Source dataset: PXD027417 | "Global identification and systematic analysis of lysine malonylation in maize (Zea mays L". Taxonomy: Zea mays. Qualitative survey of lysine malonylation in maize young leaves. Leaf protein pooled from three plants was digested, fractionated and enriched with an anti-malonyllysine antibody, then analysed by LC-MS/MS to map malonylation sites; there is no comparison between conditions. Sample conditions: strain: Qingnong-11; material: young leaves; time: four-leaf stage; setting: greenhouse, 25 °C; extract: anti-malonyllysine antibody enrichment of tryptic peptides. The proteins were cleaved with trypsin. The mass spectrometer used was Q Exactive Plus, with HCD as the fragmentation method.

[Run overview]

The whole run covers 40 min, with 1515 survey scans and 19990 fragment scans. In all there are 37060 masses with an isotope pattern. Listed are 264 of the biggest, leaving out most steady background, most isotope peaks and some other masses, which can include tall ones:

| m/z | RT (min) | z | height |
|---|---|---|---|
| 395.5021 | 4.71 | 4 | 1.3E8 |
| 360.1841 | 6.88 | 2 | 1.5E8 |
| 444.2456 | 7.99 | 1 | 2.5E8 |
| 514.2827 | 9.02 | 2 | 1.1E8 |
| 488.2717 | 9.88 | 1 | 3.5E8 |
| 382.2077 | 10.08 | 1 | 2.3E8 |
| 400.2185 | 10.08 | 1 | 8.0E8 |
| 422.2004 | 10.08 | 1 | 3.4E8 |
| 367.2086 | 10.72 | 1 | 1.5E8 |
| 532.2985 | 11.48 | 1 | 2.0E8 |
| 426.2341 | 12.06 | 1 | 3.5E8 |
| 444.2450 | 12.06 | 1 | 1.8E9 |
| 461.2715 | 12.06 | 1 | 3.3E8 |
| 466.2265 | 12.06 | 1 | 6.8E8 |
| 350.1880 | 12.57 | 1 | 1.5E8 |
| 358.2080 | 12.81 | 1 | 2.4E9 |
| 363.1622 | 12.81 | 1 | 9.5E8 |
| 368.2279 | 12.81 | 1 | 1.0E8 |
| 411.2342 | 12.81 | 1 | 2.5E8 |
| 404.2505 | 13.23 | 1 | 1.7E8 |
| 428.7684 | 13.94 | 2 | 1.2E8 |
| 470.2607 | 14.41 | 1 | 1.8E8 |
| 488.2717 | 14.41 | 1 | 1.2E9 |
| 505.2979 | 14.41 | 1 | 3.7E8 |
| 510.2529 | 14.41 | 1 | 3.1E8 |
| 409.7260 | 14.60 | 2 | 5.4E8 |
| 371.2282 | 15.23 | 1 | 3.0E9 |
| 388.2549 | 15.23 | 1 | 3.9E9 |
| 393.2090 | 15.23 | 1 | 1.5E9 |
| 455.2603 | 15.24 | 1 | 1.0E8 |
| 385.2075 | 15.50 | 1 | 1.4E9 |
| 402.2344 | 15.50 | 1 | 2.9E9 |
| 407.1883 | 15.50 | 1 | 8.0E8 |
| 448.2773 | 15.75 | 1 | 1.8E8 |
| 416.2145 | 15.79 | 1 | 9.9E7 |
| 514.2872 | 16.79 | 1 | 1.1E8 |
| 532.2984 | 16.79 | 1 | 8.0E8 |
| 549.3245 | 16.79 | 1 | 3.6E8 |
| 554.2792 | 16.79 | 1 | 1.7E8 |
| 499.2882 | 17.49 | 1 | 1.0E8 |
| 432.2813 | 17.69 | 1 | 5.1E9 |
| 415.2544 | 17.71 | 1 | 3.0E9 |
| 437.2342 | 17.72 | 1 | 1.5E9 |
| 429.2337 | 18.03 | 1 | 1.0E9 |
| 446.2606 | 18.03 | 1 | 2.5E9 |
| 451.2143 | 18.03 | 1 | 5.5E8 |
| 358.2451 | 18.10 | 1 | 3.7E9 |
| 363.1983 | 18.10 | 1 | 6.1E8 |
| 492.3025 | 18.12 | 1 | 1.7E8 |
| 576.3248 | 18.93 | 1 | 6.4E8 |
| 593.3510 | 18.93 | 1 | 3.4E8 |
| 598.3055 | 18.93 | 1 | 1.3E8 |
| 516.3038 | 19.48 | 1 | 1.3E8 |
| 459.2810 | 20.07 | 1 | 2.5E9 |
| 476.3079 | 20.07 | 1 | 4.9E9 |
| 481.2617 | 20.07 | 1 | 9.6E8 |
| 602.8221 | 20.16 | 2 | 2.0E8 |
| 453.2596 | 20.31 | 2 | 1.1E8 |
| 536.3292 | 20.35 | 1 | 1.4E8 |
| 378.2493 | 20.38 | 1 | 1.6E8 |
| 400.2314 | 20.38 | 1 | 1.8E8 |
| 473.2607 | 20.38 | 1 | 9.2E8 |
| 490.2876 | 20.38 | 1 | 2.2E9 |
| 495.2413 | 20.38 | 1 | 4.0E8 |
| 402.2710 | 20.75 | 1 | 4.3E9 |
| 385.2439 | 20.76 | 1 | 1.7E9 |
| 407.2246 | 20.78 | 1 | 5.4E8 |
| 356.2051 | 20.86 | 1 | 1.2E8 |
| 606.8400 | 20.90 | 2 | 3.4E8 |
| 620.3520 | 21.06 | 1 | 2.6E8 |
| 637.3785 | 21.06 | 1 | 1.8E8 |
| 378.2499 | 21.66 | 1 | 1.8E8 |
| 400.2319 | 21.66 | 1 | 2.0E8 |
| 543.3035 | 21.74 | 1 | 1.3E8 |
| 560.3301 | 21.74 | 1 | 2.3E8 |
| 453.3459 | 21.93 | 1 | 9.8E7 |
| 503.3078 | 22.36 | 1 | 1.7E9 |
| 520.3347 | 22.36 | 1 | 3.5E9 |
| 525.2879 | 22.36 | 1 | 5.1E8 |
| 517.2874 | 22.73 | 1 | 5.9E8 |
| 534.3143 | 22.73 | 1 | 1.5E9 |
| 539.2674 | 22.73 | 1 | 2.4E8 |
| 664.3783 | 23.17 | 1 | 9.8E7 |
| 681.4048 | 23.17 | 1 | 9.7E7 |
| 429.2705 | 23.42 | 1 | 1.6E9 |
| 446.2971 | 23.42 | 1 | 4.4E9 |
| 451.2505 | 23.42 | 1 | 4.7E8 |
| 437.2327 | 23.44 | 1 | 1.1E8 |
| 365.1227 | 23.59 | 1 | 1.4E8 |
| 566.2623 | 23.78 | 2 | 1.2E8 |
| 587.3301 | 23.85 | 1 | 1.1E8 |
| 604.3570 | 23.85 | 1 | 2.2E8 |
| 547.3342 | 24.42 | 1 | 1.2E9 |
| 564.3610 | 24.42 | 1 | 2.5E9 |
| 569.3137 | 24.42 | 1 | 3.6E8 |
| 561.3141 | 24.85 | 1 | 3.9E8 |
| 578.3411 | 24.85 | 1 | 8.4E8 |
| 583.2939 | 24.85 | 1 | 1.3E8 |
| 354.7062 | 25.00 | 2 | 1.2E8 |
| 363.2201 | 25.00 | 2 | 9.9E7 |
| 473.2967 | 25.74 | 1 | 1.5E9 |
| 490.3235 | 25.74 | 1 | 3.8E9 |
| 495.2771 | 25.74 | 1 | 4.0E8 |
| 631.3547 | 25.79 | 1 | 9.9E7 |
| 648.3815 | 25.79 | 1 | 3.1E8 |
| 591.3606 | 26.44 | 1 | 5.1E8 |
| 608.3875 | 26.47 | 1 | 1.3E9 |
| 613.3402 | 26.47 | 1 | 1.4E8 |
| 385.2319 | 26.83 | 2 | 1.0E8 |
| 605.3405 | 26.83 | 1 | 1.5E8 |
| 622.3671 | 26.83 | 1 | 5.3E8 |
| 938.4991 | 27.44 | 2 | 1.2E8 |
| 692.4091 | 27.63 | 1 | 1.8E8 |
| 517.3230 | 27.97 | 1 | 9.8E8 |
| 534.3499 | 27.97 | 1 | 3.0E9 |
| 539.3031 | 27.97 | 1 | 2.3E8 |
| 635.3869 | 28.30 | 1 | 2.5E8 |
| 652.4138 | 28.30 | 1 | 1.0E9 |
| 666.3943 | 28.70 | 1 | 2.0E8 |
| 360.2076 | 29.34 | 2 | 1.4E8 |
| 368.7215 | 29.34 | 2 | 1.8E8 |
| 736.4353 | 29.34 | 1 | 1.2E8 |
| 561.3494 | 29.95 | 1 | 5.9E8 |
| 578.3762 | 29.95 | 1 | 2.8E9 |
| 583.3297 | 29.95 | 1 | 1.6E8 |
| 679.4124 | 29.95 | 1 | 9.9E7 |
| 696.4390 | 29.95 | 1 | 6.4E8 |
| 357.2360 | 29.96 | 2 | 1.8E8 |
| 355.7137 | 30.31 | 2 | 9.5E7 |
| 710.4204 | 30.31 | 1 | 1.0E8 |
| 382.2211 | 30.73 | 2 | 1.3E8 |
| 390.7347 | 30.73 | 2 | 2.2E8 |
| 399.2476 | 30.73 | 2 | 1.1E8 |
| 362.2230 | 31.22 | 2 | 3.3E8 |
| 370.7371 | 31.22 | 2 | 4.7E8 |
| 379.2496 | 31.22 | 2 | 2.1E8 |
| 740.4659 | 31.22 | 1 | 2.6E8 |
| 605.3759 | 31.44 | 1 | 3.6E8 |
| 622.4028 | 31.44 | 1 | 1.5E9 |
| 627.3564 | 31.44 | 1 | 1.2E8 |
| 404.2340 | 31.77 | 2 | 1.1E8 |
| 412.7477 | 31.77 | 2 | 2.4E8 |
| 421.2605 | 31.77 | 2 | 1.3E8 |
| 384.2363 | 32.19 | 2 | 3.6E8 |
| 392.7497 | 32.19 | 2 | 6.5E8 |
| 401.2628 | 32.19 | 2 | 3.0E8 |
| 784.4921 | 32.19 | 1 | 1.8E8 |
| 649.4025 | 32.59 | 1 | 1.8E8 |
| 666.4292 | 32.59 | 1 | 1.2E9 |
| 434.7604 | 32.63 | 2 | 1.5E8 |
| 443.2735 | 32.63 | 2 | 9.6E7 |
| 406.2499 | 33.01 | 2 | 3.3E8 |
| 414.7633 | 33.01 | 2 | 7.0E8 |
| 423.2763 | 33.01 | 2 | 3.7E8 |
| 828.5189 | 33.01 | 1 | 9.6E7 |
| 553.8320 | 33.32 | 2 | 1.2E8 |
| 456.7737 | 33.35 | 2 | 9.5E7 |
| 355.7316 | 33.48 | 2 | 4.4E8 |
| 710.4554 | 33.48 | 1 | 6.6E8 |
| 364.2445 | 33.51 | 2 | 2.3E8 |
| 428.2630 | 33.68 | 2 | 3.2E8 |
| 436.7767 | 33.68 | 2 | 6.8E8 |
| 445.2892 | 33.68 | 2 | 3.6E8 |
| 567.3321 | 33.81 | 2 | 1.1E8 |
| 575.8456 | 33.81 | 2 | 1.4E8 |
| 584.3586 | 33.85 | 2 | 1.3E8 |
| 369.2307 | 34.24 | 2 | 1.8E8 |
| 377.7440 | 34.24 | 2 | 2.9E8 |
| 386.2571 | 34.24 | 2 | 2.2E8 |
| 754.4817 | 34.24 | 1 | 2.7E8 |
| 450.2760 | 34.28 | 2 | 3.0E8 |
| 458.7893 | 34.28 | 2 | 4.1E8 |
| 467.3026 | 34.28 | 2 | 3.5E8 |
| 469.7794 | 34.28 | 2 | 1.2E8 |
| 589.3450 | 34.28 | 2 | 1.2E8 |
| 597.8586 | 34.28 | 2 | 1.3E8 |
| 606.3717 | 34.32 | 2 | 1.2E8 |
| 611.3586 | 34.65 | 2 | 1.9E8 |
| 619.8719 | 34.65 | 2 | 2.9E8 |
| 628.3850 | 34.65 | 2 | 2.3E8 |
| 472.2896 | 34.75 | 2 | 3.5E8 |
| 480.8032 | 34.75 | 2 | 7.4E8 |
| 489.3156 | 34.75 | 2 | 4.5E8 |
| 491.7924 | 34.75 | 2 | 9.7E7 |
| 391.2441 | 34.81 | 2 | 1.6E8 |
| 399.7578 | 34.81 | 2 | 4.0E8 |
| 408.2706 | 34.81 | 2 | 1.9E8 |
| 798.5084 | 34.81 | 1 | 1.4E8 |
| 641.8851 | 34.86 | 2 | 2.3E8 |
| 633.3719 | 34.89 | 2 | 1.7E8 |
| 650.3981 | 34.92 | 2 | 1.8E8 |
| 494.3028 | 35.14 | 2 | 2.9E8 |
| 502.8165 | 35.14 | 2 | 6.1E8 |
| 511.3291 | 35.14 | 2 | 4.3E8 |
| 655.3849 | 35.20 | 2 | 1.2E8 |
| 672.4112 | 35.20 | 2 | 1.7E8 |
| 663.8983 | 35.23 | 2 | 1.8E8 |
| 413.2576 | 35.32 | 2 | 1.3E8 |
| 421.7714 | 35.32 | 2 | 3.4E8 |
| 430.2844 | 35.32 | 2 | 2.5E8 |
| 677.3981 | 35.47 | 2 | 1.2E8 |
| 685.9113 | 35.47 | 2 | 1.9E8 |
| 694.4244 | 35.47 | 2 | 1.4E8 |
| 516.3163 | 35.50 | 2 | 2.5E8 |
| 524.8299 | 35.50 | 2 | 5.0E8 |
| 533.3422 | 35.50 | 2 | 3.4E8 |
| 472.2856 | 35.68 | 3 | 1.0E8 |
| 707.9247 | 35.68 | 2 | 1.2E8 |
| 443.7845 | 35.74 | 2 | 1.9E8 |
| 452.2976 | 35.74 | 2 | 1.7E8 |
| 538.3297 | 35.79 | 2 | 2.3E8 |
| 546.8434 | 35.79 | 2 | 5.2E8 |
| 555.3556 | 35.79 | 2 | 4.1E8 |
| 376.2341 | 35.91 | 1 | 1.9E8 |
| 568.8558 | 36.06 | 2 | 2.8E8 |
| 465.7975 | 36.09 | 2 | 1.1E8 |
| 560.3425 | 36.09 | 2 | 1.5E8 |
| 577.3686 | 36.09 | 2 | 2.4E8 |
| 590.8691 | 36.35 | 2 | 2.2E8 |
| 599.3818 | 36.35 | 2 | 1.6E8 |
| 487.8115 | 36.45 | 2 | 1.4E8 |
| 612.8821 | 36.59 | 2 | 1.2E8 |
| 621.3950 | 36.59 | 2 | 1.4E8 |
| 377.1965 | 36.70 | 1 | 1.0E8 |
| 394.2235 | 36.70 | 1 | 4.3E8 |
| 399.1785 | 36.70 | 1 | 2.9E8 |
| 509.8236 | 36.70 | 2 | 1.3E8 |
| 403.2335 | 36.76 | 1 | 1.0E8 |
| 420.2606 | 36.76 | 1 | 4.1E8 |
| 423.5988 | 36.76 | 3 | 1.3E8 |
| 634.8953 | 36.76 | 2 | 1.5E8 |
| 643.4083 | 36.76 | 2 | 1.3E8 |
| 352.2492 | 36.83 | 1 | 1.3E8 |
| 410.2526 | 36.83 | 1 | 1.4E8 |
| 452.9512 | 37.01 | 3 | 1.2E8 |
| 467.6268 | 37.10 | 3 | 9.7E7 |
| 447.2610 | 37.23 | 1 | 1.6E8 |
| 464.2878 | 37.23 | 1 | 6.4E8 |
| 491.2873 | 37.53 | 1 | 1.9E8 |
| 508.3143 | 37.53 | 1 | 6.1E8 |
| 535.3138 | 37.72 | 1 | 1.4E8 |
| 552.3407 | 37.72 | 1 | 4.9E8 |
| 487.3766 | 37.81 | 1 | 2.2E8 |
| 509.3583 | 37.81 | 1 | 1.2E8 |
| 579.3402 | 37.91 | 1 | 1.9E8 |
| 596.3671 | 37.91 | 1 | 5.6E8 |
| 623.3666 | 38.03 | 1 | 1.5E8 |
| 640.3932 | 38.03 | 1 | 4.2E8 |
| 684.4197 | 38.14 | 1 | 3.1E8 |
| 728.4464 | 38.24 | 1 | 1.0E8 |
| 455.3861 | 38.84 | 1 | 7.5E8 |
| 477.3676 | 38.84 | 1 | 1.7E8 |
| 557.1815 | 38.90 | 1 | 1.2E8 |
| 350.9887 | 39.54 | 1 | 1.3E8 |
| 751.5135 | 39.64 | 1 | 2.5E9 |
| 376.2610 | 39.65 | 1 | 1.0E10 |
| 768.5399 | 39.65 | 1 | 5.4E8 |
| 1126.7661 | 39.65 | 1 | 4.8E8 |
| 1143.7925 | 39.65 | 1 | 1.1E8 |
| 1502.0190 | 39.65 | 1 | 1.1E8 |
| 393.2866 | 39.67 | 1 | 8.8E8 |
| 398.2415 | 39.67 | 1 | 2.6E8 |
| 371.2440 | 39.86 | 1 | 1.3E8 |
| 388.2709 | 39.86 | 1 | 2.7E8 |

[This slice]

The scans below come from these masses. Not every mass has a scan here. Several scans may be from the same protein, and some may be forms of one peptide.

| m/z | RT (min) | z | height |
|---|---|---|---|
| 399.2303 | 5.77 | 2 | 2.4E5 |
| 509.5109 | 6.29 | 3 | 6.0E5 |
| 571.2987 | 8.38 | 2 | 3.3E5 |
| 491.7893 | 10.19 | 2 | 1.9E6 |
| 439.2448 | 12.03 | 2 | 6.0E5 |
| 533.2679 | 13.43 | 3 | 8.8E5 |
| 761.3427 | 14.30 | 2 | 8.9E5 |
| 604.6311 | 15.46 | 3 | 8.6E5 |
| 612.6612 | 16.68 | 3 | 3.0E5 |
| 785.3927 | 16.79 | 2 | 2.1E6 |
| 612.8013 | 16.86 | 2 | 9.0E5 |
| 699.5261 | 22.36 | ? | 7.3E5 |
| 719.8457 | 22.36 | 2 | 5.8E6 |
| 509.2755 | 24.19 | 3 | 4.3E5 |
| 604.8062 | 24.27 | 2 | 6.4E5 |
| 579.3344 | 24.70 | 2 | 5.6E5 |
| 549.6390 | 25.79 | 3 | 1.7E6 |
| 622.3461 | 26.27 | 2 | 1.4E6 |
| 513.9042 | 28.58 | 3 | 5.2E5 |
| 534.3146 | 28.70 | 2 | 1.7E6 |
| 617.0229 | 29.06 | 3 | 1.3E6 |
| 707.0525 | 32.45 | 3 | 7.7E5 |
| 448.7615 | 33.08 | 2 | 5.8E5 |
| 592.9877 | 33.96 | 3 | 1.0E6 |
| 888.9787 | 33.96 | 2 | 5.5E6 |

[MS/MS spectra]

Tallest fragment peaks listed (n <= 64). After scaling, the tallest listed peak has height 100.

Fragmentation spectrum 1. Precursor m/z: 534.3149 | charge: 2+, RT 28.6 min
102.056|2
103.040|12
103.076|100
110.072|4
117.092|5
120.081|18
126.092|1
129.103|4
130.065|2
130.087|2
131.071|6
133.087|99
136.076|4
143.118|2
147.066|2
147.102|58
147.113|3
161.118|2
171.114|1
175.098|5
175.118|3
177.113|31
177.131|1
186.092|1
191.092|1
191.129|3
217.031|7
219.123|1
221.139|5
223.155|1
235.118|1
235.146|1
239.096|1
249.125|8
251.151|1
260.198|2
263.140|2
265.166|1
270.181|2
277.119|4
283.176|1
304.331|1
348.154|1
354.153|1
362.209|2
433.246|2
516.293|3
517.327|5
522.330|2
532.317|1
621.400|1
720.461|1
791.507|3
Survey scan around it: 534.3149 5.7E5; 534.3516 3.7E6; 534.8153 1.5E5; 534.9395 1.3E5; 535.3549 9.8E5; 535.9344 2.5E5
Best candidate: FEAVVYVLK
Assignment confidence: 90%
Source protein: Elongation factor Tu (LOC100284040, B6TPG0)
Labelled peaks: 102.06 is immonium E; 120.08 is immonium F; 129.10 is y1-18; 130.09 is y1-17; 136.08 is immonium Y; 147.11 is y1; 249.13 is a2; 260.20 is y2; 277.12 is b2; 348.15 is b3; 522.33 is y4; 621.40 is y5; 720.46 is y6; 791.51 is y7

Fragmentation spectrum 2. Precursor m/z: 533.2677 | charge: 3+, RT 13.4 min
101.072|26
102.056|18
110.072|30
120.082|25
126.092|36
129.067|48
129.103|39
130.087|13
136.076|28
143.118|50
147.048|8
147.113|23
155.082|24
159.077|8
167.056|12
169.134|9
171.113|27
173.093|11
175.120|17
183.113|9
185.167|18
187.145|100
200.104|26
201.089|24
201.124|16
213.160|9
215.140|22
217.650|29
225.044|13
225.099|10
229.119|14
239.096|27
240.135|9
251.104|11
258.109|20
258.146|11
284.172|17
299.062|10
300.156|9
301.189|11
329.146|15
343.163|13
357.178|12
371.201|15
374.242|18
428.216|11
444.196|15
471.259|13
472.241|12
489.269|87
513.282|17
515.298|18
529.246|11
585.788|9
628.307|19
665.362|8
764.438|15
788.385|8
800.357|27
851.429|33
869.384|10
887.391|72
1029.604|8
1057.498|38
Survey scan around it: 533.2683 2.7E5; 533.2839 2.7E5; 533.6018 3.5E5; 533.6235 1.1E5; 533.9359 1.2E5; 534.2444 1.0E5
Best candidate: AGAEVIGISGDDAASHK
Assignment confidence: 99%
Source protein: thioredoxin-dependent peroxiredoxin (PRX1, A0A3L6EA94)
Labelled peaks: 101.07 is a2; 102.06 is immonium E; 110.07 is immonium H; 129.07 is b2; 129.10 is y1-18; 130.09 is y1-17; 147.11 is y1; 200.10 is b3; 240.14 is int. GIS-18; 258.11 is int. GAE; 258.15 is int. GIS; 284.17 is y2; 300.16 is int. AEV; 329.15 is b4; 357.18 is int. GAEV; 371.20 is y3; 428.22 is b5; 444.20 is y9^2; 513.28 is y5; 529.25 is y11^2; 585.79 is y12^2; 628.31 is y6; 800.36 is y8; 869.38 is y9-18; 887.39 is y9; 1057.50 is y11

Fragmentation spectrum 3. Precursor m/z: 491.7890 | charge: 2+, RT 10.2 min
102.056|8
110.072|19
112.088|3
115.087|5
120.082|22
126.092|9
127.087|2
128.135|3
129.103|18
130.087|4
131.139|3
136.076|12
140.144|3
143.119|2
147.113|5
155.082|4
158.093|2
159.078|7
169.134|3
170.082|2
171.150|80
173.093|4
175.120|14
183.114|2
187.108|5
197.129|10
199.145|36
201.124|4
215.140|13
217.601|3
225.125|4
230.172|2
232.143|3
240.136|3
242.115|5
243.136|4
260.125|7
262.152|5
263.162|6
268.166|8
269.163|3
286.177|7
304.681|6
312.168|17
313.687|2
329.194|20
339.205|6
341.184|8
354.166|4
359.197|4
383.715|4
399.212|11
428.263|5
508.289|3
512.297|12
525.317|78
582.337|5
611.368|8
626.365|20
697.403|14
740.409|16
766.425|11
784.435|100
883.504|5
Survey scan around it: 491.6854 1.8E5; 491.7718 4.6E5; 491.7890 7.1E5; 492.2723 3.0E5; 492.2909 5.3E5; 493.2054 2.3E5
Best candidate: VVSATPVPGR
Assignment confidence: 99%
Source protein: Nucleic acid-binding OB-fold-like protein (ZEAMMB73_Zm00001d009023, A0A1D6FHA9)
Labelled peaks: 112.09 is immonium R-17; 127.09 is int. PG-28; 155.08 is int. PG; 158.09 is y1-17; 159.08 is int. SA; 169.13 is int. PV-28; 171.15 is a2; 173.09 is int. AT; 175.12 is y1; 187.11 is int. VS; 197.13 is int. PV; 199.15 is b2; 232.14 is y2; 242.12 is int. SAT-18; 260.13 is int. SAT; 263.16 is y5^2; 268.17 is b3-18; 286.18 is b3; 304.68 is y6-18^2; 312.17 is y3-17; 313.69 is y6^2; 329.19 is y3; 339.21 is b4-18; 359.20 is int. VSAT; 383.72 is y8-18^2; 428.26 is y4; 508.29 is y5-17; 525.32 is y5; 626.37 is y6; 697.40 is y7; 766.43 is y8-18; 784.44 is y8; 883.50 is y9

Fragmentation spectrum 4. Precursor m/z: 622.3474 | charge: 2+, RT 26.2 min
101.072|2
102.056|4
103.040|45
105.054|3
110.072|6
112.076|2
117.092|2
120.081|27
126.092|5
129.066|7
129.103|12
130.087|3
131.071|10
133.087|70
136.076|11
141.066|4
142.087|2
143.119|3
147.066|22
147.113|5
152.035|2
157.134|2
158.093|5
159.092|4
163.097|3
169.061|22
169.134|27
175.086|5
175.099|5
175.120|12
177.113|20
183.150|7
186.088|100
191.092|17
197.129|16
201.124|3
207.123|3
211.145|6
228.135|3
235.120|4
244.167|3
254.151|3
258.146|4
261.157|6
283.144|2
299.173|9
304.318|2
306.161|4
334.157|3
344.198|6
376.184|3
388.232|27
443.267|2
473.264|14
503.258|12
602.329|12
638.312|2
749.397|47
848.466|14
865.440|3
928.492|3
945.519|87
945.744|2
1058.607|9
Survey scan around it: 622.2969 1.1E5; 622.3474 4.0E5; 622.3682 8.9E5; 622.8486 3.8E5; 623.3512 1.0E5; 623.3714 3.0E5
Best candidate: GQLPVFVDGGVR
Assignment confidence: 99%
Source protein: Glycolate oxidase 1 (GO1, A0A3L6E0R4)
Labelled peaks: 101.07 is immonium Q; 120.08 is immonium F; 158.09 is a2; 169.06 is b2-17; 169.13 is int. PV-28; 175.12 is y1; 183.15 is int. LP-28; 186.09 is b2; 197.13 is int. PV; 211.15 is int. LP; 299.17 is b3; 344.20 is int. PVF; 388.23 is y4; 443.27 is int. PVFV; 473.26 is y9^2; 503.26 is y5; 602.33 is y6; 749.40 is y7; 848.47 is y8; 928.49 is y9-17; 945.52 is y9; 1058.61 is y10

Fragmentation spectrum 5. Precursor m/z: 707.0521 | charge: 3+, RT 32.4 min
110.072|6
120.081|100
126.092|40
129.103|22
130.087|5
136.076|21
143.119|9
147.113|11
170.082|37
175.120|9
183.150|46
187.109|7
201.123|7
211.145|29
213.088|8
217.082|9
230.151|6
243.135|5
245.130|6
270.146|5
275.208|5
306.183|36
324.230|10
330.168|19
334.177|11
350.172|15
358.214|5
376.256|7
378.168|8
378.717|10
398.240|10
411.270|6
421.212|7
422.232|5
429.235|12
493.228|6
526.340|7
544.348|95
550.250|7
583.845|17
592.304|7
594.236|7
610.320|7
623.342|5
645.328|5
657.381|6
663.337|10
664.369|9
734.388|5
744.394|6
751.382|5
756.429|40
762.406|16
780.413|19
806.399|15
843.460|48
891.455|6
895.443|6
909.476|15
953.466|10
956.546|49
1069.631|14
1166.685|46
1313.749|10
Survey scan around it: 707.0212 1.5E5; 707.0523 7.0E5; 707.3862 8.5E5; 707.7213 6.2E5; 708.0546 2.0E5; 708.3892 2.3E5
Best candidate: K[Malonyl]YSEIVFPILSPDPATKK
Assignment confidence: 99%
Source protein: Cytochrome f (petA, P46617)
Labelled peaks: 120.08 is immonium F; 129.10 is y1-18; 130.09 is y1-17; 136.08 is immonium Y; 147.11 is y1; 183.15 is int. PI-28; 187.11 is a1; 201.12 is int. LS; 211.15 is int. PI; 213.09 is int. PD; 217.08 is int. SE; 230.15 is int. TK; 243.14 is int. EI; 245.13 is int. FP; 270.15 is int. PAT; 275.21 is y2; 324.23 is int. PIL; 330.17 is int. SEI; 350.17 is a2; 358.21 is int. FPI; 376.26 is y3; 378.17 is b2; 378.72 is y7^2; 398.24 is int. PATK; 422.23 is y8^2; 429.24 is int. SEIV; 493.23 is int. YSEI; 526.34 is y5-18; 544.35 is y5; 583.85 is y11^2; 610.32 is int. PDPATK; 623.34 is int. PILSPD; 657.38 is y12^2; 756.43 is y7; 806.40 is b6; 843.46 is y8; 953.47 is b7; 956.55 is y9; 1069.63 is y10; 1166.69 is y11; 1313.75 is y12

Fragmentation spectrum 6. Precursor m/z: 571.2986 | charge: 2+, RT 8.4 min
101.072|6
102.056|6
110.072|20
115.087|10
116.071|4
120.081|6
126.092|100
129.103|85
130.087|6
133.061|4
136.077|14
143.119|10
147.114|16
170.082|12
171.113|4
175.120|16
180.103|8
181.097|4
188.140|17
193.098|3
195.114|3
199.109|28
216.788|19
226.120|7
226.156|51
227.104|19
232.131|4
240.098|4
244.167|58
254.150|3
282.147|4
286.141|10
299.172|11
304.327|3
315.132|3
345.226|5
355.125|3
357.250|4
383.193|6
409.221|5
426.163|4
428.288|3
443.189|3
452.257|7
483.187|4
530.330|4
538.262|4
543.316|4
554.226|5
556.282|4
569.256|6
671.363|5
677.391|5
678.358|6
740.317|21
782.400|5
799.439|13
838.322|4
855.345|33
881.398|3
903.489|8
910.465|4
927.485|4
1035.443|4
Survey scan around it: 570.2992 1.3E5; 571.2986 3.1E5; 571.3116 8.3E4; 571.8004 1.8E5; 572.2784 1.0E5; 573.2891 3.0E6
Best candidate: K[Malonyl]QQQDALPK
Assignment confidence: 99%
Source protein: Heat shock 70 kDa protein 14 (ZEAMMB73_Zm00001d009950, A0A1D6FNB8)
Labelled peaks: 101.07 is immonium Q; 129.10 is y1-18; 130.09 is y1-17; 147.11 is y1; 226.16 is y2-18; 244.17 is y2; 357.25 is y3; 428.29 is y4; 543.32 is y5; 671.36 is y6; 782.40 is y7-17; 799.44 is y7; 881.40 is b7-17; 910.47 is y8-17; 927.49 is y8

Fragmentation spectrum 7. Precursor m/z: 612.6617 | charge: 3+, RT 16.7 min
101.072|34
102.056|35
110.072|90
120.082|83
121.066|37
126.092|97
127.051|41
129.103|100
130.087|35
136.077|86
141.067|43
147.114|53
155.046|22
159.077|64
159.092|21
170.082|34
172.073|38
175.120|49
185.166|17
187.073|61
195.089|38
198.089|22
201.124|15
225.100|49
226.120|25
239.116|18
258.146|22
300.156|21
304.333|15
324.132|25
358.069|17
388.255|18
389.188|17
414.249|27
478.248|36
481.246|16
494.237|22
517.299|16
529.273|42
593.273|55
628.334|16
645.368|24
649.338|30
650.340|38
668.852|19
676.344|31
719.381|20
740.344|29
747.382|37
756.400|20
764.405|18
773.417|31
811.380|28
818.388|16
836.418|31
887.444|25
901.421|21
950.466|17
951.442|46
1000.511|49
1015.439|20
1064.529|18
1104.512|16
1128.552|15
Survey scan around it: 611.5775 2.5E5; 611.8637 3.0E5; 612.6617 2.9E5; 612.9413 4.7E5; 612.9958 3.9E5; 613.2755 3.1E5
Best candidate: GEIVTHAQNLQQELQK
Assignment confidence: 99%
Source protein: Alanine aminotransferase 2 (LOC100384793, A0A1D6IJP9)
Labelled peaks: 101.07 is immonium Q; 102.06 is immonium E; 110.07 is immonium H; 129.10 is y1-18; 130.09 is y1-17; 147.11 is y1; 159.08 is a2; 187.07 is b2; 258.15 is y2-17; 300.16 is b3; 388.26 is y3; 517.30 is y4; 628.33 is y5-17; 645.37 is y5; 668.85 is y11^2; 719.38 is y12^2; 756.40 is y6-17; 773.42 is y6; 836.42 is b8; 950.47 is b9

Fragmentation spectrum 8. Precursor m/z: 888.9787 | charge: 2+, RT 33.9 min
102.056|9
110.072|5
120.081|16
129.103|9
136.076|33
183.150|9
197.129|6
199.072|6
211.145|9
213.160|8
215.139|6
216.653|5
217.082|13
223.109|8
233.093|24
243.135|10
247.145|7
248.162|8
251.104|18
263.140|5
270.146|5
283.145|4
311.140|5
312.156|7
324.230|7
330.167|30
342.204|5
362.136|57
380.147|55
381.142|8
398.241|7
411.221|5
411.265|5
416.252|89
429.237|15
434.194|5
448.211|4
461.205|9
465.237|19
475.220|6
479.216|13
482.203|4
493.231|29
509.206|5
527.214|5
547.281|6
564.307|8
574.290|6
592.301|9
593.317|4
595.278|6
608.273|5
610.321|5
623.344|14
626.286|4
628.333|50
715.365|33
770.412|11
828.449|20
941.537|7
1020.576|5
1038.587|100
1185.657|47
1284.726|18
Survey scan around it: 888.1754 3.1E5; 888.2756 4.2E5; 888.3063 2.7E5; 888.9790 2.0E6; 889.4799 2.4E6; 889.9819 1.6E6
Best candidate: YSEIVFPILSPDPATK
Assignment confidence: 99%
Source protein: Cytochrome f (petA, P46617)
Labelled peaks: 102.06 is immonium E; 120.08 is immonium F; 129.10 is y1-18; 136.08 is immonium Y; 183.15 is int. PI-28; 199.07 is int. SE-18; 211.15 is int. PI; 213.16 is int. IV; 215.14 is int. EI-28; 217.08 is int. SE; 223.11 is a2; 233.09 is b2-18; 243.14 is int. EI; 247.15 is int. VF; 248.16 is y2; 251.10 is b2; 270.15 is int. PAT; 312.16 is int. SEI-18; 324.23 is int. PIL; 330.17 is int. SEI; 342.20 is int. EIV; 362.14 is b3-18; 380.15 is b3; 398.24 is y4-18; 411.27 is int. PILS; 416.25 is y4; 429.24 is int. SEIV; 465.24 is a4; 475.22 is b4-18; 493.23 is b4; 564.31 is a5; 574.29 is b5-18; 592.30 is b5; 610.32 is y6-18; 623.34 is int. PILSPD; 628.33 is y6; 715.37 is y7; 828.45 is y8; 941.54 is y9; 1020.58 is y10-18; 1038.59 is y10; 1185.66 is y11; 1284.73 is y12

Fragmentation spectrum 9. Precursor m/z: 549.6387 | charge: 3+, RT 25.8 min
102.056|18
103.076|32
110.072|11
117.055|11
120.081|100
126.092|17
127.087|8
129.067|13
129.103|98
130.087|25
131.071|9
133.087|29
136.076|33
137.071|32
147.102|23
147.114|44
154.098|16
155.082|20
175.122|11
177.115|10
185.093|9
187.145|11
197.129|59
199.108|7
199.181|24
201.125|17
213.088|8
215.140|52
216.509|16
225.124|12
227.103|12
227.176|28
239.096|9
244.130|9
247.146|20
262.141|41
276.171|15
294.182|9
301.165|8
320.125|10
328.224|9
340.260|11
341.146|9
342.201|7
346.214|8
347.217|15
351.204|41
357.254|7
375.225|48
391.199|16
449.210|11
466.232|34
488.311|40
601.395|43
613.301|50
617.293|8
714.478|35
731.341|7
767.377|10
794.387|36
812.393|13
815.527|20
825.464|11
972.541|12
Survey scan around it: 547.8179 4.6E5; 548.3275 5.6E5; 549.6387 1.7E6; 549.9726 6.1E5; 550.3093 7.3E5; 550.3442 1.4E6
Best candidate: FKDPENTTLIILDK
Assignment confidence: 99%
Source protein: Protein THYLAKOID RHODANESE-LIKE, chloroplastic (B4FBY4)
Labelled peaks: 102.06 is immonium E; 120.08 is immonium F; 129.10 is y1-18; 130.09 is y1-17; 147.11 is y1; 244.13 is y2-18; 262.14 is y2; 276.17 is b2; 328.22 is int. TLI; 340.26 is int. LII; 341.15 is int. PEN; 342.20 is int. ILD; 375.23 is y3; 391.20 is b3; 488.31 is y4; 601.40 is y5; 617.29 is b5; 714.48 is y6; 731.34 is b6; 815.53 is y7

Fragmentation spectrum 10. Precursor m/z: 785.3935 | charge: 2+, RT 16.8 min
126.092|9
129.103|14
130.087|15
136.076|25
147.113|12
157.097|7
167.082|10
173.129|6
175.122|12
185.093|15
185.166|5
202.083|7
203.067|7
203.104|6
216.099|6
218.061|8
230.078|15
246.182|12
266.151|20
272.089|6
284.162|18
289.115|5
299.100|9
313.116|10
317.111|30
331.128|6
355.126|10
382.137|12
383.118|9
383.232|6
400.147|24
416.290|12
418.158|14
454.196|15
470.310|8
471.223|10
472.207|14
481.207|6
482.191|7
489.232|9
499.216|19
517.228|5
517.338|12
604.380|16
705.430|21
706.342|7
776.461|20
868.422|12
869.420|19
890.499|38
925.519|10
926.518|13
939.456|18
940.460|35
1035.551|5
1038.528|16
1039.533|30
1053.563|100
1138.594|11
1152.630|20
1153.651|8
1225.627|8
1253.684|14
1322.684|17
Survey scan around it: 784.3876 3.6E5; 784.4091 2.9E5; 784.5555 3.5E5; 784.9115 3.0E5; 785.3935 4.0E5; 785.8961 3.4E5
Best candidate: SN[Deamidated]NTVYNATSTGIVK
Assignment confidence: 65%
Alternative assignments: SNN[Deamidated]TVYNATSTGIVK (30%)
Too few site-determining ions to place the modification firmly.
Source protein: Cytochrome f (petA, P46617)
Labelled peaks under the best match: 129.10 is y1-18; 130.09 is y1-17; 136.08 is immonium Y; 147.11 is y1; 202.08 is int. N[Deamidated]N-28; 203.07 is b2; 216.10 is int. NT; 230.08 is int. N[Deamidated]N; 246.18 is y2; 289.12 is a3; 299.10 is b3-18; 313.12 is int. N[Deamidated]NT-18; 317.11 is b3; 331.13 is int. N[Deamidated]NT; 400.15 is b4-18; 416.29 is y4; 418.16 is b4; 489.23 is a5; 499.22 is b5-18; 517.23 is b5; 517.34 is y5; 776.46 is y8; 890.50 is y9; 1035.55 is y10-18; 1053.56 is y10; 1152.63 is y11; 1153.65 is y11 isotope; 1253.68 is y12

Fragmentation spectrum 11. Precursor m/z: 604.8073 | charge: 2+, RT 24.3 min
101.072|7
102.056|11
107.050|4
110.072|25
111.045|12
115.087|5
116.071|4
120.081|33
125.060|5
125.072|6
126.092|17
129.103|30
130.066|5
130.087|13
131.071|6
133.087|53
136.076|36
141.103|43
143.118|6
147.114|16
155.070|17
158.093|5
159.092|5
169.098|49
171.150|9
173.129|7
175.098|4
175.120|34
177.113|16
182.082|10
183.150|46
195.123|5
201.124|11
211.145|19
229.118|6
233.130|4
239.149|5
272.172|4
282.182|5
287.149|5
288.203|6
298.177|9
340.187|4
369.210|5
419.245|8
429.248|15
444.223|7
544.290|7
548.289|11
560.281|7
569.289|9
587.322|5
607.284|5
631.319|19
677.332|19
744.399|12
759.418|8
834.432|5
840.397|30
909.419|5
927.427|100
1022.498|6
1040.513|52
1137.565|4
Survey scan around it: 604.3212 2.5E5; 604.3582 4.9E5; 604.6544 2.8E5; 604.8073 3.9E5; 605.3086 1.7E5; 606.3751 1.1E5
Best candidate: APLSYEEMLR
Assignment confidence: 99%
Source protein: Protein THYLAKOID RHODANESE-LIKE, chloroplastic (B4FBY4)
Labelled peaks: 102.06 is immonium E; 136.08 is immonium Y; 141.10 is a2; 158.09 is y1-17; 169.10 is b2; 173.13 is int. LS-28; 175.12 is y1; 183.15 is int. PL-28; 201.12 is int. LS; 211.15 is int. PL; 282.18 is b3; 288.20 is y2; 298.18 is int. PLS; 369.21 is b4; 419.25 is y3; 548.29 is y4; 560.28 is y9-18^2; 569.29 is y9^2; 677.33 is y5; 840.40 is y6; 909.42 is y7-18; 927.43 is y7; 1022.50 is y8-18; 1040.51 is y8; 1137.57 is y9

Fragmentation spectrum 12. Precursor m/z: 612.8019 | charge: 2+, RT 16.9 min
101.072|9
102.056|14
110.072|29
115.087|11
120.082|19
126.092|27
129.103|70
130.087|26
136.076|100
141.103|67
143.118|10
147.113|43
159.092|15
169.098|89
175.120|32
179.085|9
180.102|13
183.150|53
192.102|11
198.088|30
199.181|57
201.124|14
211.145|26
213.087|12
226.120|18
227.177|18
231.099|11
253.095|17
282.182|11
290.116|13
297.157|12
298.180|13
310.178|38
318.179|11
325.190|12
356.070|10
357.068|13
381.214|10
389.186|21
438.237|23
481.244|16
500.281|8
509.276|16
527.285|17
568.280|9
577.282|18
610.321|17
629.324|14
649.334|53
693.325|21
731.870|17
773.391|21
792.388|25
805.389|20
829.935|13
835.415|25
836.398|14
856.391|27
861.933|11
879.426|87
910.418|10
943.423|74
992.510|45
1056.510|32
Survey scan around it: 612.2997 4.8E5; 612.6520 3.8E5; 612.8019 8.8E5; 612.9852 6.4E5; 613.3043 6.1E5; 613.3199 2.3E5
Compared with scan 11, the neutral mass is about 15.99 Da heavier. Shared peaks include that scan's b2, b3 and y1. Moved by the same mass, divided by the ion's charge: scan 11's y5 to 693.33, y6 to 856.39, y7 to 943.42, y8 to 1056.51, y9^2 to 577.28.
Best candidate: APLSYEEM[Oxidation]LR
Assignment confidence: 99%
Source protein: Protein THYLAKOID RHODANESE-LIKE, chloroplastic (B4FBY4)
Labelled peaks: 102.06 is immonium E; 136.08 is immonium Y; 141.10 is a2; 169.10 is b2; 175.12 is y1; 282.18 is b3; 298.18 is int. PLS; 500.28 is y4-64; 568.28 is y9-18^2; 577.28 is y9^2; 629.32 is y5-64; 693.33 is y5; 792.39 is y6-64; 856.39 is y6; 879.43 is y7-64; 943.42 is y7; 992.51 is y8-64; 1056.51 is y8

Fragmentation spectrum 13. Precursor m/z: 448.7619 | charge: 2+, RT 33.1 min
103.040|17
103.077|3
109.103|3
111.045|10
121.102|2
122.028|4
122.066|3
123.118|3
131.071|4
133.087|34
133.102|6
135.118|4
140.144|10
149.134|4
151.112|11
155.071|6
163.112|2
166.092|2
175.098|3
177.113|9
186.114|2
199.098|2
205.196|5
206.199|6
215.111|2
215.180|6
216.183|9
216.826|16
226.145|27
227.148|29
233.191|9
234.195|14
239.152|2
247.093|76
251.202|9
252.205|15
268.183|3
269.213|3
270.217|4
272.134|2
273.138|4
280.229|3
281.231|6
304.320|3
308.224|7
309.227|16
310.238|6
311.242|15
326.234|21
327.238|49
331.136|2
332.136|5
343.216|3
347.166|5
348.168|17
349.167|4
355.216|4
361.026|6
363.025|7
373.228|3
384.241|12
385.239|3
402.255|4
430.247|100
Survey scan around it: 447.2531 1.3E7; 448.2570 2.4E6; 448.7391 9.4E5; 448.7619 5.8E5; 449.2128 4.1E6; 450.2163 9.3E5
Best candidate: unknown

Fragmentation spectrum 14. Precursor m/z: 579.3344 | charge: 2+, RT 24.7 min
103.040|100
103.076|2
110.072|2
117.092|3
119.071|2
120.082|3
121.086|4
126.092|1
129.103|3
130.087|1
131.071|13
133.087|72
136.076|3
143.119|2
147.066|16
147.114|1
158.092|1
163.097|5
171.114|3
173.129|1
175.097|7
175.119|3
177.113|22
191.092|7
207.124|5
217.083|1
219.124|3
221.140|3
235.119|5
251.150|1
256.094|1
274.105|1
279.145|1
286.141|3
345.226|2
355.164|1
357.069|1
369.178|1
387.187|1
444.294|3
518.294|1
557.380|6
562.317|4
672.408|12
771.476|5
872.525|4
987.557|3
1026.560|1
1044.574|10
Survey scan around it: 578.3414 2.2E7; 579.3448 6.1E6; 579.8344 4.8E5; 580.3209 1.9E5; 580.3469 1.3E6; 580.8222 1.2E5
Best candidate: IGDTVDIVGIR
Assignment confidence: 99%
Source protein: Elongation factor Tu (LOC100284040, B6TPG0)
Labelled peaks: 143.12 is a2; 158.09 is y1-17; 171.11 is b2; 175.12 is y1; 286.14 is b3; 345.23 is y3; 369.18 is b4-18; 387.19 is b4; 444.29 is y4; 557.38 is y5; 672.41 is y6; 771.48 is y7; 872.53 is y8; 987.56 is y9; 1026.56 is y10-18; 1044.57 is y10

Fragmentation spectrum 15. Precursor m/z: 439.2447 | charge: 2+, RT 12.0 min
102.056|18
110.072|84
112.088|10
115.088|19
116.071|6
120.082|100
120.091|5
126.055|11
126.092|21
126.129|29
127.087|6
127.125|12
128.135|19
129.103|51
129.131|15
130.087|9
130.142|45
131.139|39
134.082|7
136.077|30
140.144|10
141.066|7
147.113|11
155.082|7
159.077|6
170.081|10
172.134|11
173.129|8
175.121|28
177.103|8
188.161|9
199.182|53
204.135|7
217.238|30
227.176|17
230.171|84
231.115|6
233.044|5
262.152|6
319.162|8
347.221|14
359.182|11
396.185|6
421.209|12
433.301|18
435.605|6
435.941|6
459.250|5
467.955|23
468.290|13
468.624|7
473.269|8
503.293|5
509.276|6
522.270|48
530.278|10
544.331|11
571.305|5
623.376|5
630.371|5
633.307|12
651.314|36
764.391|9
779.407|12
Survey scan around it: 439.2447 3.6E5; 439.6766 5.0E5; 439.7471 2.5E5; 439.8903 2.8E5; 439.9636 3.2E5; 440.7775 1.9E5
Best candidate: LIEPYSR
Assignment confidence: 99%
Source protein: 26S proteasome non-ATPase regulatory subunit 11-like protein (ZEAMMB73_Zm00001d003566, A0A1D6E9U0)
Labelled peaks: 102.06 is immonium E; 112.09 is immonium R-17; 136.08 is immonium Y; 175.12 is y1; 199.18 is a2; 227.18 is b2; 262.15 is y2; 522.27 is y4; 633.31 is y5-18; 651.31 is y5; 764.39 is y6

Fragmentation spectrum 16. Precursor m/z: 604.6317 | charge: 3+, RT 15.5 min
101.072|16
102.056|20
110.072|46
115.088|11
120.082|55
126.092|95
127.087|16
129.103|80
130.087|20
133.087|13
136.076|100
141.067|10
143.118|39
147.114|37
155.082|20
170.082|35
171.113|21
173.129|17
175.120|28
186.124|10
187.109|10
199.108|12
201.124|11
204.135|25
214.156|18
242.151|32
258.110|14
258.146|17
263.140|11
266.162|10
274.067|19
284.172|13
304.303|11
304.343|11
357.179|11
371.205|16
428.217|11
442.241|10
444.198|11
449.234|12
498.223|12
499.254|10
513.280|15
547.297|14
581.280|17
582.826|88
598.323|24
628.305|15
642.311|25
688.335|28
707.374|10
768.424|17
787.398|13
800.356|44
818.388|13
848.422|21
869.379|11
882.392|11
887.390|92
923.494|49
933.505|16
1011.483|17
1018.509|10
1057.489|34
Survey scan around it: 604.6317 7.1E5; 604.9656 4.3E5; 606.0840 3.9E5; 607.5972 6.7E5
Against scan 2, the neutral mass is about 214.09 Da heavier. Recurring here: that scan's y2, y3, y5, y6, y8, y9, y9^2 and y11. Shifted by that mass: that scan's b5 to 642.31 (b6 here).
Best candidate: K[Malonyl]AGAEVIGISGDDAASHK
Assignment confidence: 99%
Source protein: thioredoxin-dependent peroxiredoxin (PRX1, A0A3L6EA94)
Labelled peaks: 102.06 is immonium E; 110.07 is immonium H; 129.10 is y1-18; 130.09 is y1-17; 147.11 is y1; 187.11 is a1; 258.11 is int. GAE; 258.15 is a2; 266.16 is y2-18; 284.17 is y2; 357.18 is int. GAEV; 371.21 is y3; 442.24 is y4; 444.20 is y9^2; 513.28 is y5; 628.31 is y6; 642.31 is b6; 800.36 is y8; 869.38 is y9-18; 887.39 is y9; 1057.49 is y11

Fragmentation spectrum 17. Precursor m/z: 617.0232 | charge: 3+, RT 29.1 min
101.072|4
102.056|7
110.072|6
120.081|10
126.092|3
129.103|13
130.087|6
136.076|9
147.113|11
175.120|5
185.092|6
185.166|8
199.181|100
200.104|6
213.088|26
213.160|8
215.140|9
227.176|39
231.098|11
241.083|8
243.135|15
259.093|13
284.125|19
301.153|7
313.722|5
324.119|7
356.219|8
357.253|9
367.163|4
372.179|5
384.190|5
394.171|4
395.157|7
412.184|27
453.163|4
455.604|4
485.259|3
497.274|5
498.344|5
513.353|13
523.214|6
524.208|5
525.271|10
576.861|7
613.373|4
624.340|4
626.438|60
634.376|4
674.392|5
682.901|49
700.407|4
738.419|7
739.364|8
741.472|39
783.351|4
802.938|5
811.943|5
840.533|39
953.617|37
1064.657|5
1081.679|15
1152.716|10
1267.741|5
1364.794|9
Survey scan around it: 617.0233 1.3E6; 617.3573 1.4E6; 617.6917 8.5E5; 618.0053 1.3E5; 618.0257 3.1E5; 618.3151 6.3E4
Best candidate: LLEEPDAQLVDIRPLK
Assignment confidence: 99%
Source protein: Protein THYLAKOID RHODANESE-LIKE, chloroplastic (B4FBY4)
Labelled peaks: 101.07 is immonium Q; 102.06 is immonium E; 129.10 is y1-18; 130.09 is y1-17; 147.11 is y1; 185.09 is int. PD-28; 185.17 is int. LV-28; 199.18 is a2; 200.10 is int. AQ; 213.09 is int. PD; 213.16 is int. LV; 215.14 is int. LE-28; 227.18 is b2; 231.10 is int. EE-28; 241.08 is int. EE-18; 243.14 is int. LE; 259.09 is int. EE; 284.13 is int. PDA; 313.72 is y5^2; 356.22 is b3; 357.25 is y3; 372.18 is int. LEE; 412.18 is int. PDAQ; 485.26 is b4; 513.35 is y4; 525.27 is int. PDAQL; 576.86 is y10^2; 624.34 is int. PDAQLV; 626.44 is y5; 634.38 is y11^2; 674.39 is y12-17^2; 682.90 is y12^2; 802.94 is y14-18^2; 811.94 is y14^2; 840.53 is y7; 953.62 is y8; 1064.66 is y9-17; 1081.68 is y9; 1152.72 is y10; 1267.74 is y11; 1364.79 is y12

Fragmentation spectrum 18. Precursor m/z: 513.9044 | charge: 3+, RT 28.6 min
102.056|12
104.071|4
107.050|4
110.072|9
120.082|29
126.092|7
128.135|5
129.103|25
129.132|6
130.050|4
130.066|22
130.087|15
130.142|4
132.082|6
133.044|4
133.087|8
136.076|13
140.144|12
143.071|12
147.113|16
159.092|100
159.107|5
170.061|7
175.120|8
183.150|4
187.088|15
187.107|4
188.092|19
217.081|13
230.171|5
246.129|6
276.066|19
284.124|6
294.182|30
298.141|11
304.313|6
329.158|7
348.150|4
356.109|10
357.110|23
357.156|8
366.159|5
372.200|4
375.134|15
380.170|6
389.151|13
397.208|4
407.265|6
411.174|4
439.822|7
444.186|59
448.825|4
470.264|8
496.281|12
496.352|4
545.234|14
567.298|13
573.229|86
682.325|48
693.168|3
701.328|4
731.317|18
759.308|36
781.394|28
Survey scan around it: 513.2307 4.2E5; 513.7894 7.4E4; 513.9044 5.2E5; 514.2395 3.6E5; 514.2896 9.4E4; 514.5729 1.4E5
Best candidate: RGDDEWVDC[Carbamidomethyl]IFK
Assignment confidence: 99%
Source protein: Elongation factor Tu (LOC100284040, B6TPG0)
Labelled peaks: 102.06 is immonium E; 120.08 is immonium F; 129.10 is y1-18; 130.09 is y1-17; 133.04 is immonium C(cam); 147.11 is y1; 159.09 is immonium W; 276.07 is int. DC[Carbamidomethyl]; 294.18 is y2; 329.16 is b3; 375.13 is int. VDC[Carbamidomethyl]; 389.15 is int. DC[Carbamidomethyl]I; 407.27 is y3; 444.19 is b4; 545.23 is a5; 567.30 is y4; 573.23 is b5; 682.33 is y5; 731.32 is a6; 759.31 is b6; 781.39 is y6

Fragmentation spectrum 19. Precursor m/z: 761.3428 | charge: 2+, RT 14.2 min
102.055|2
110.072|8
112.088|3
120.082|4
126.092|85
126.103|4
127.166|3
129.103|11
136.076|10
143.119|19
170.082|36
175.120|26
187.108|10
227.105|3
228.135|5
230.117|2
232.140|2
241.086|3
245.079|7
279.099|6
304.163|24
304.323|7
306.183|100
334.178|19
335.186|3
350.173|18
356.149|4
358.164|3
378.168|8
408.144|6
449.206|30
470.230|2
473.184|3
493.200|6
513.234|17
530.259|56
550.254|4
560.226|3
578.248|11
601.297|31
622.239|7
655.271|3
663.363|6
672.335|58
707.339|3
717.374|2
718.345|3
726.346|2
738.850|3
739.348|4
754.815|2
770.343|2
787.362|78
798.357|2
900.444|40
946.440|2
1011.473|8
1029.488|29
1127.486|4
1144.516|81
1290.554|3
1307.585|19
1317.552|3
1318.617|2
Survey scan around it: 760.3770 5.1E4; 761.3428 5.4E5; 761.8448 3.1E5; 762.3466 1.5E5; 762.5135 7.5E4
Best candidate: K[Malonyl]YDEIDAAPEER
Assignment confidence: 99%
Source protein: Elongation factor Tu (LOC100284040, B6TPG0)
Labelled peaks: 102.06 is immonium E; 112.09 is immonium R-17; 136.08 is immonium Y; 175.12 is y1; 187.11 is a1; 227.11 is int. PE; 245.08 is int. DE; 279.10 is int. YD; 304.16 is y2; 350.17 is a2; 356.15 is int. PEE; 358.16 is int. DEI; 378.17 is b2; 408.14 is int. YDE; 473.18 is int. DEID; 493.20 is b3; 513.23 is y4-17; 530.26 is y4; 601.30 is y5; 622.24 is b4; 672.34 is y6; 770.34 is y7-17; 787.36 is y7; 900.44 is y8; 1011.47 is y9-18; 1029.49 is y9; 1127.49 is y10-17; 1144.52 is y10; 1290.55 is y11-17; 1307.59 is y11

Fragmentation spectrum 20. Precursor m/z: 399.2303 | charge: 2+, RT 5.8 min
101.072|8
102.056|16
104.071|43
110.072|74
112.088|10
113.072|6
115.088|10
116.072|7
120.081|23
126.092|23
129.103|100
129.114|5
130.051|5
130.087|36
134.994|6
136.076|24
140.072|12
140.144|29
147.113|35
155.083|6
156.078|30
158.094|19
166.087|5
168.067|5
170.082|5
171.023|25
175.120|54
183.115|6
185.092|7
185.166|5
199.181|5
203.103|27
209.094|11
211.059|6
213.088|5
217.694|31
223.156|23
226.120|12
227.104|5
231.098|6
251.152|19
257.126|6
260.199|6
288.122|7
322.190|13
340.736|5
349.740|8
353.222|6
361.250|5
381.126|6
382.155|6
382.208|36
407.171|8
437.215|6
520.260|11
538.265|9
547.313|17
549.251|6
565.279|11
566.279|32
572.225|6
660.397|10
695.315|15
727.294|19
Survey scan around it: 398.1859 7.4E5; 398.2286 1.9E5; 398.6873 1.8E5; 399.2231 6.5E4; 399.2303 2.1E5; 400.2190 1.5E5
Best candidate: HIGETLK
Assignment confidence: 99%
Source protein: thioredoxin-dependent peroxiredoxin (PRX1, A0A3L6EA94)
Labelled peaks: 102.06 is immonium E; 110.07 is immonium H; 129.10 is y1-18; 130.09 is y1-17; 147.11 is y1; 223.16 is a2; 251.15 is b2; 260.20 is y2; 288.12 is int. GET; 322.19 is y6-17^2; 361.25 is y3; 437.22 is b4; 520.26 is b5-18; 538.27 is b5; 547.31 is y5; 660.40 is y6

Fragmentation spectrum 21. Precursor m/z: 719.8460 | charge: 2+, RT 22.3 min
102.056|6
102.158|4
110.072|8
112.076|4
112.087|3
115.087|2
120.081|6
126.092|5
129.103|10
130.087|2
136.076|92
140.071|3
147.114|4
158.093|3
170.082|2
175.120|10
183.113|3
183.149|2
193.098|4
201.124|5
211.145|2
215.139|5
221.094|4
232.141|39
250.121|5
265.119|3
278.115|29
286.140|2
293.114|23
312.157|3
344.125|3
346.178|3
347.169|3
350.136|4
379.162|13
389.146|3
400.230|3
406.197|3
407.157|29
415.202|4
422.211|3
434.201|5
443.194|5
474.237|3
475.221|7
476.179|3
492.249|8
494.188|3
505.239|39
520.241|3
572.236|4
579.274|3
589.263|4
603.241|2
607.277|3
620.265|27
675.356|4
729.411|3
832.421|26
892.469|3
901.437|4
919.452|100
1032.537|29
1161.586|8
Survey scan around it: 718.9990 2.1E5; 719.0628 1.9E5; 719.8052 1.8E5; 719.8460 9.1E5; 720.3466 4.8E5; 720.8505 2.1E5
Best candidate: GGYEISIVDASDGR
Assignment confidence: 99%
Source protein: Cytochrome f (petA, P46617)
Labelled peaks: 102.06 is immonium E; 112.09 is immonium R-17; 136.08 is immonium Y; 158.09 is y1-17; 175.12 is y1; 183.11 is int. IS-18; 193.10 is int. GY-28; 201.12 is int. IS; 221.09 is int. GY; 232.14 is y2; 250.12 is a3; 265.12 is int. YE-28; 278.12 is b3; 286.14 is int. VDA; 293.11 is int. YE; 347.17 is y3; 350.14 is int. GYE; 379.16 is a4; 389.15 is b4-18; 406.20 is int. YEI; 407.16 is b4; 434.20 is y4; 492.25 is a5; 505.24 is y5; 520.24 is b5; 579.27 is a6; 589.26 is b6-18; 603.24 is y6-17; 607.28 is b6; 620.27 is y6; 832.42 is y8; 901.44 is y9-18; 919.45 is y9; 1032.54 is y10; 1161.59 is y11

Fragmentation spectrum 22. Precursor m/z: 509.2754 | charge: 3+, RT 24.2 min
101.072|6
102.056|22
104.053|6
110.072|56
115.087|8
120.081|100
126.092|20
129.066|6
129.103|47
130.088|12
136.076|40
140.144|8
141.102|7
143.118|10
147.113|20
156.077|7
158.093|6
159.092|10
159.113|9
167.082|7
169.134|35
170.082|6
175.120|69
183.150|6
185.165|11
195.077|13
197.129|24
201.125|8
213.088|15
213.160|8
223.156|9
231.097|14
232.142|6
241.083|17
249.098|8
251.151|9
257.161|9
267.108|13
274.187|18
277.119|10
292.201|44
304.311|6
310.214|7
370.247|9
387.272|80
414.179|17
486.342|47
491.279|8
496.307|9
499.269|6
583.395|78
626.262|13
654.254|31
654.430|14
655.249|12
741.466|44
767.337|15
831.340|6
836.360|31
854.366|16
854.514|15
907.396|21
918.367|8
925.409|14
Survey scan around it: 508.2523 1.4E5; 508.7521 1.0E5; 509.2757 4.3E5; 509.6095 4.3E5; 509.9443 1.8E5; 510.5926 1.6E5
Best candidate: EEFEHISAPVLVR
Assignment confidence: 99%
Source protein: Heat shock 70 kDa protein 14 (ZEAMMB73_Zm00001d009950, A0A1D6FNB8)
Labelled peaks: 102.06 is a1; 110.07 is immonium H; 120.08 is immonium F; 158.09 is y1-17; 169.13 is int. PV-28; 175.12 is y1; 185.17 is int. VL-28; 197.13 is int. PV; 201.13 is int. IS; 213.16 is int. VL; 223.16 is int. HI-28; 231.10 is a2; 241.08 is b2-18; 249.10 is int. EH-18; 251.15 is int. HI; 257.16 is y2-17; 267.11 is int. EH; 274.19 is y2; 277.12 is int. EF; 292.20 is y5^2; 310.21 is int. PVL; 370.25 is y3-17; 387.27 is y3; 414.18 is int. FEH; 486.34 is y4; 496.31 is y9^2; 583.40 is y5; 654.25 is b5-18; 654.43 is y6; 655.25 is b5-18 isotope; 741.47 is y7; 767.34 is b6-18; 854.37 is b7-18; 925.41 is b8-18

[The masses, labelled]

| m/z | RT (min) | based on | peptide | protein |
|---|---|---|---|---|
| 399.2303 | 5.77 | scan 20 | HIGETLK | PRX1 |
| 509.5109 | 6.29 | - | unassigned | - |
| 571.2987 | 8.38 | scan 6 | K[Malonyl]QQQDALPK | Heat shock 70 kDa protein 14 (A0A1D6FNB8) |
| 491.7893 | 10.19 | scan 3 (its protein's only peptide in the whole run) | VVSATPVPGR | Nucleic acid-binding OB-fold-like protein (A0A1D6FHA9) (rests on one peptide) |
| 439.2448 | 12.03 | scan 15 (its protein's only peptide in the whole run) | LIEPYSR | 26S proteasome non-ATPase regulatory subunit 11-like protein (A0A1D6E9U0) (rests on one peptide) |
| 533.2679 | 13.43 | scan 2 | AGAEVIGISGDDAASHK | PRX1 |
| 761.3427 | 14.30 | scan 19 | K[Malonyl]YDEIDAAPEER | Elongation factor Tu (B6TPG0) |
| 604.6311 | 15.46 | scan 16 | K[Malonyl]AGAEVIGISGDDAASHK | PRX1 |
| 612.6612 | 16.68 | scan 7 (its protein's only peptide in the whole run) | GEIVTHAQNLQQELQK | Alanine aminotransferase 2 (A0A1D6IJP9) (rests on one peptide) |
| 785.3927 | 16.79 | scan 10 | SN[Deamidated]NTVYNATSTGIVK (site uncertain) | petA |
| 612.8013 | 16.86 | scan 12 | APLSYEEM[Oxidation]LR | Protein THYLAKOID RHODANESE-LIKE, chloroplastic (B4FBY4) |
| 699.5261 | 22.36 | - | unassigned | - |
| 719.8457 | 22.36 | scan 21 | GGYEISIVDASDGR | petA |
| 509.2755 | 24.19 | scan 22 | EEFEHISAPVLVR | Heat shock 70 kDa protein 14 (A0A1D6FNB8) |
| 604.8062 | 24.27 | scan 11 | APLSYEEMLR | Protein THYLAKOID RHODANESE-LIKE, chloroplastic (B4FBY4) |
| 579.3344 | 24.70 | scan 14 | IGDTVDIVGIR | Elongation factor Tu (B6TPG0) |
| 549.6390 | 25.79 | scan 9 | FKDPENTTLIILDK | Protein THYLAKOID RHODANESE-LIKE, chloroplastic (B4FBY4) |
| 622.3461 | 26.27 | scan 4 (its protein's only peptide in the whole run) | GQLPVFVDGGVR | GO1 (rests on one peptide) |
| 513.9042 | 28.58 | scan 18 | RGDDEWVDC[Carbamidomethyl]IFK | Elongation factor Tu (B6TPG0) |
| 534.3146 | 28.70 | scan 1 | FEAVVYVLK | Elongation factor Tu (B6TPG0) |
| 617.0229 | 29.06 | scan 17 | LLEEPDAQLVDIRPLK | Protein THYLAKOID RHODANESE-LIKE, chloroplastic (B4FBY4) |
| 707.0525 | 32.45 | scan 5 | K[Malonyl]YSEIVFPILSPDPATKK | petA |
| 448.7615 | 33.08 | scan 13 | unassigned | - |
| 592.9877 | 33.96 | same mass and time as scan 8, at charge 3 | YSEIVFPILSPDPATK | petA |
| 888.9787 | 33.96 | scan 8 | YSEIVFPILSPDPATK | petA |

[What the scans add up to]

- Scans 1, 14, 18 and 19: 4 peptides of Elongation factor Tu (LOC100284040, B6TPG0). These scans cover residues 102-113, 246-257, 305-315 and 371-379 of its 465 residues.
- Scans 2, 16 and 20: 3 peptides of thioredoxin-dependent peroxiredoxin (PRX1, A0A3L6EA94). These scans cover residues 129-146 and 207-213 of its 218 residues.
- Scans 5, 8, 10 and 21: 4 peptides of Cytochrome f (petA, P46617). These scans cover residues 157-174, 201-215 and 223-236 of its 320 residues.
- Scans 6 and 22: 2 peptides of Heat shock 70 kDa protein 14 (ZEAMMB73_Zm00001d009950, A0A1D6FNB8). These scans cover residues 301-313 and 754-762 of its 859 residues.
- Scans 9, 11, 12 and 17: 3 peptides of Protein THYLAKOID RHODANESE-LIKE, chloroplastic (B4FBY4). These scans cover residues 53-62, 133-148 and 186-199 of its 476 residues.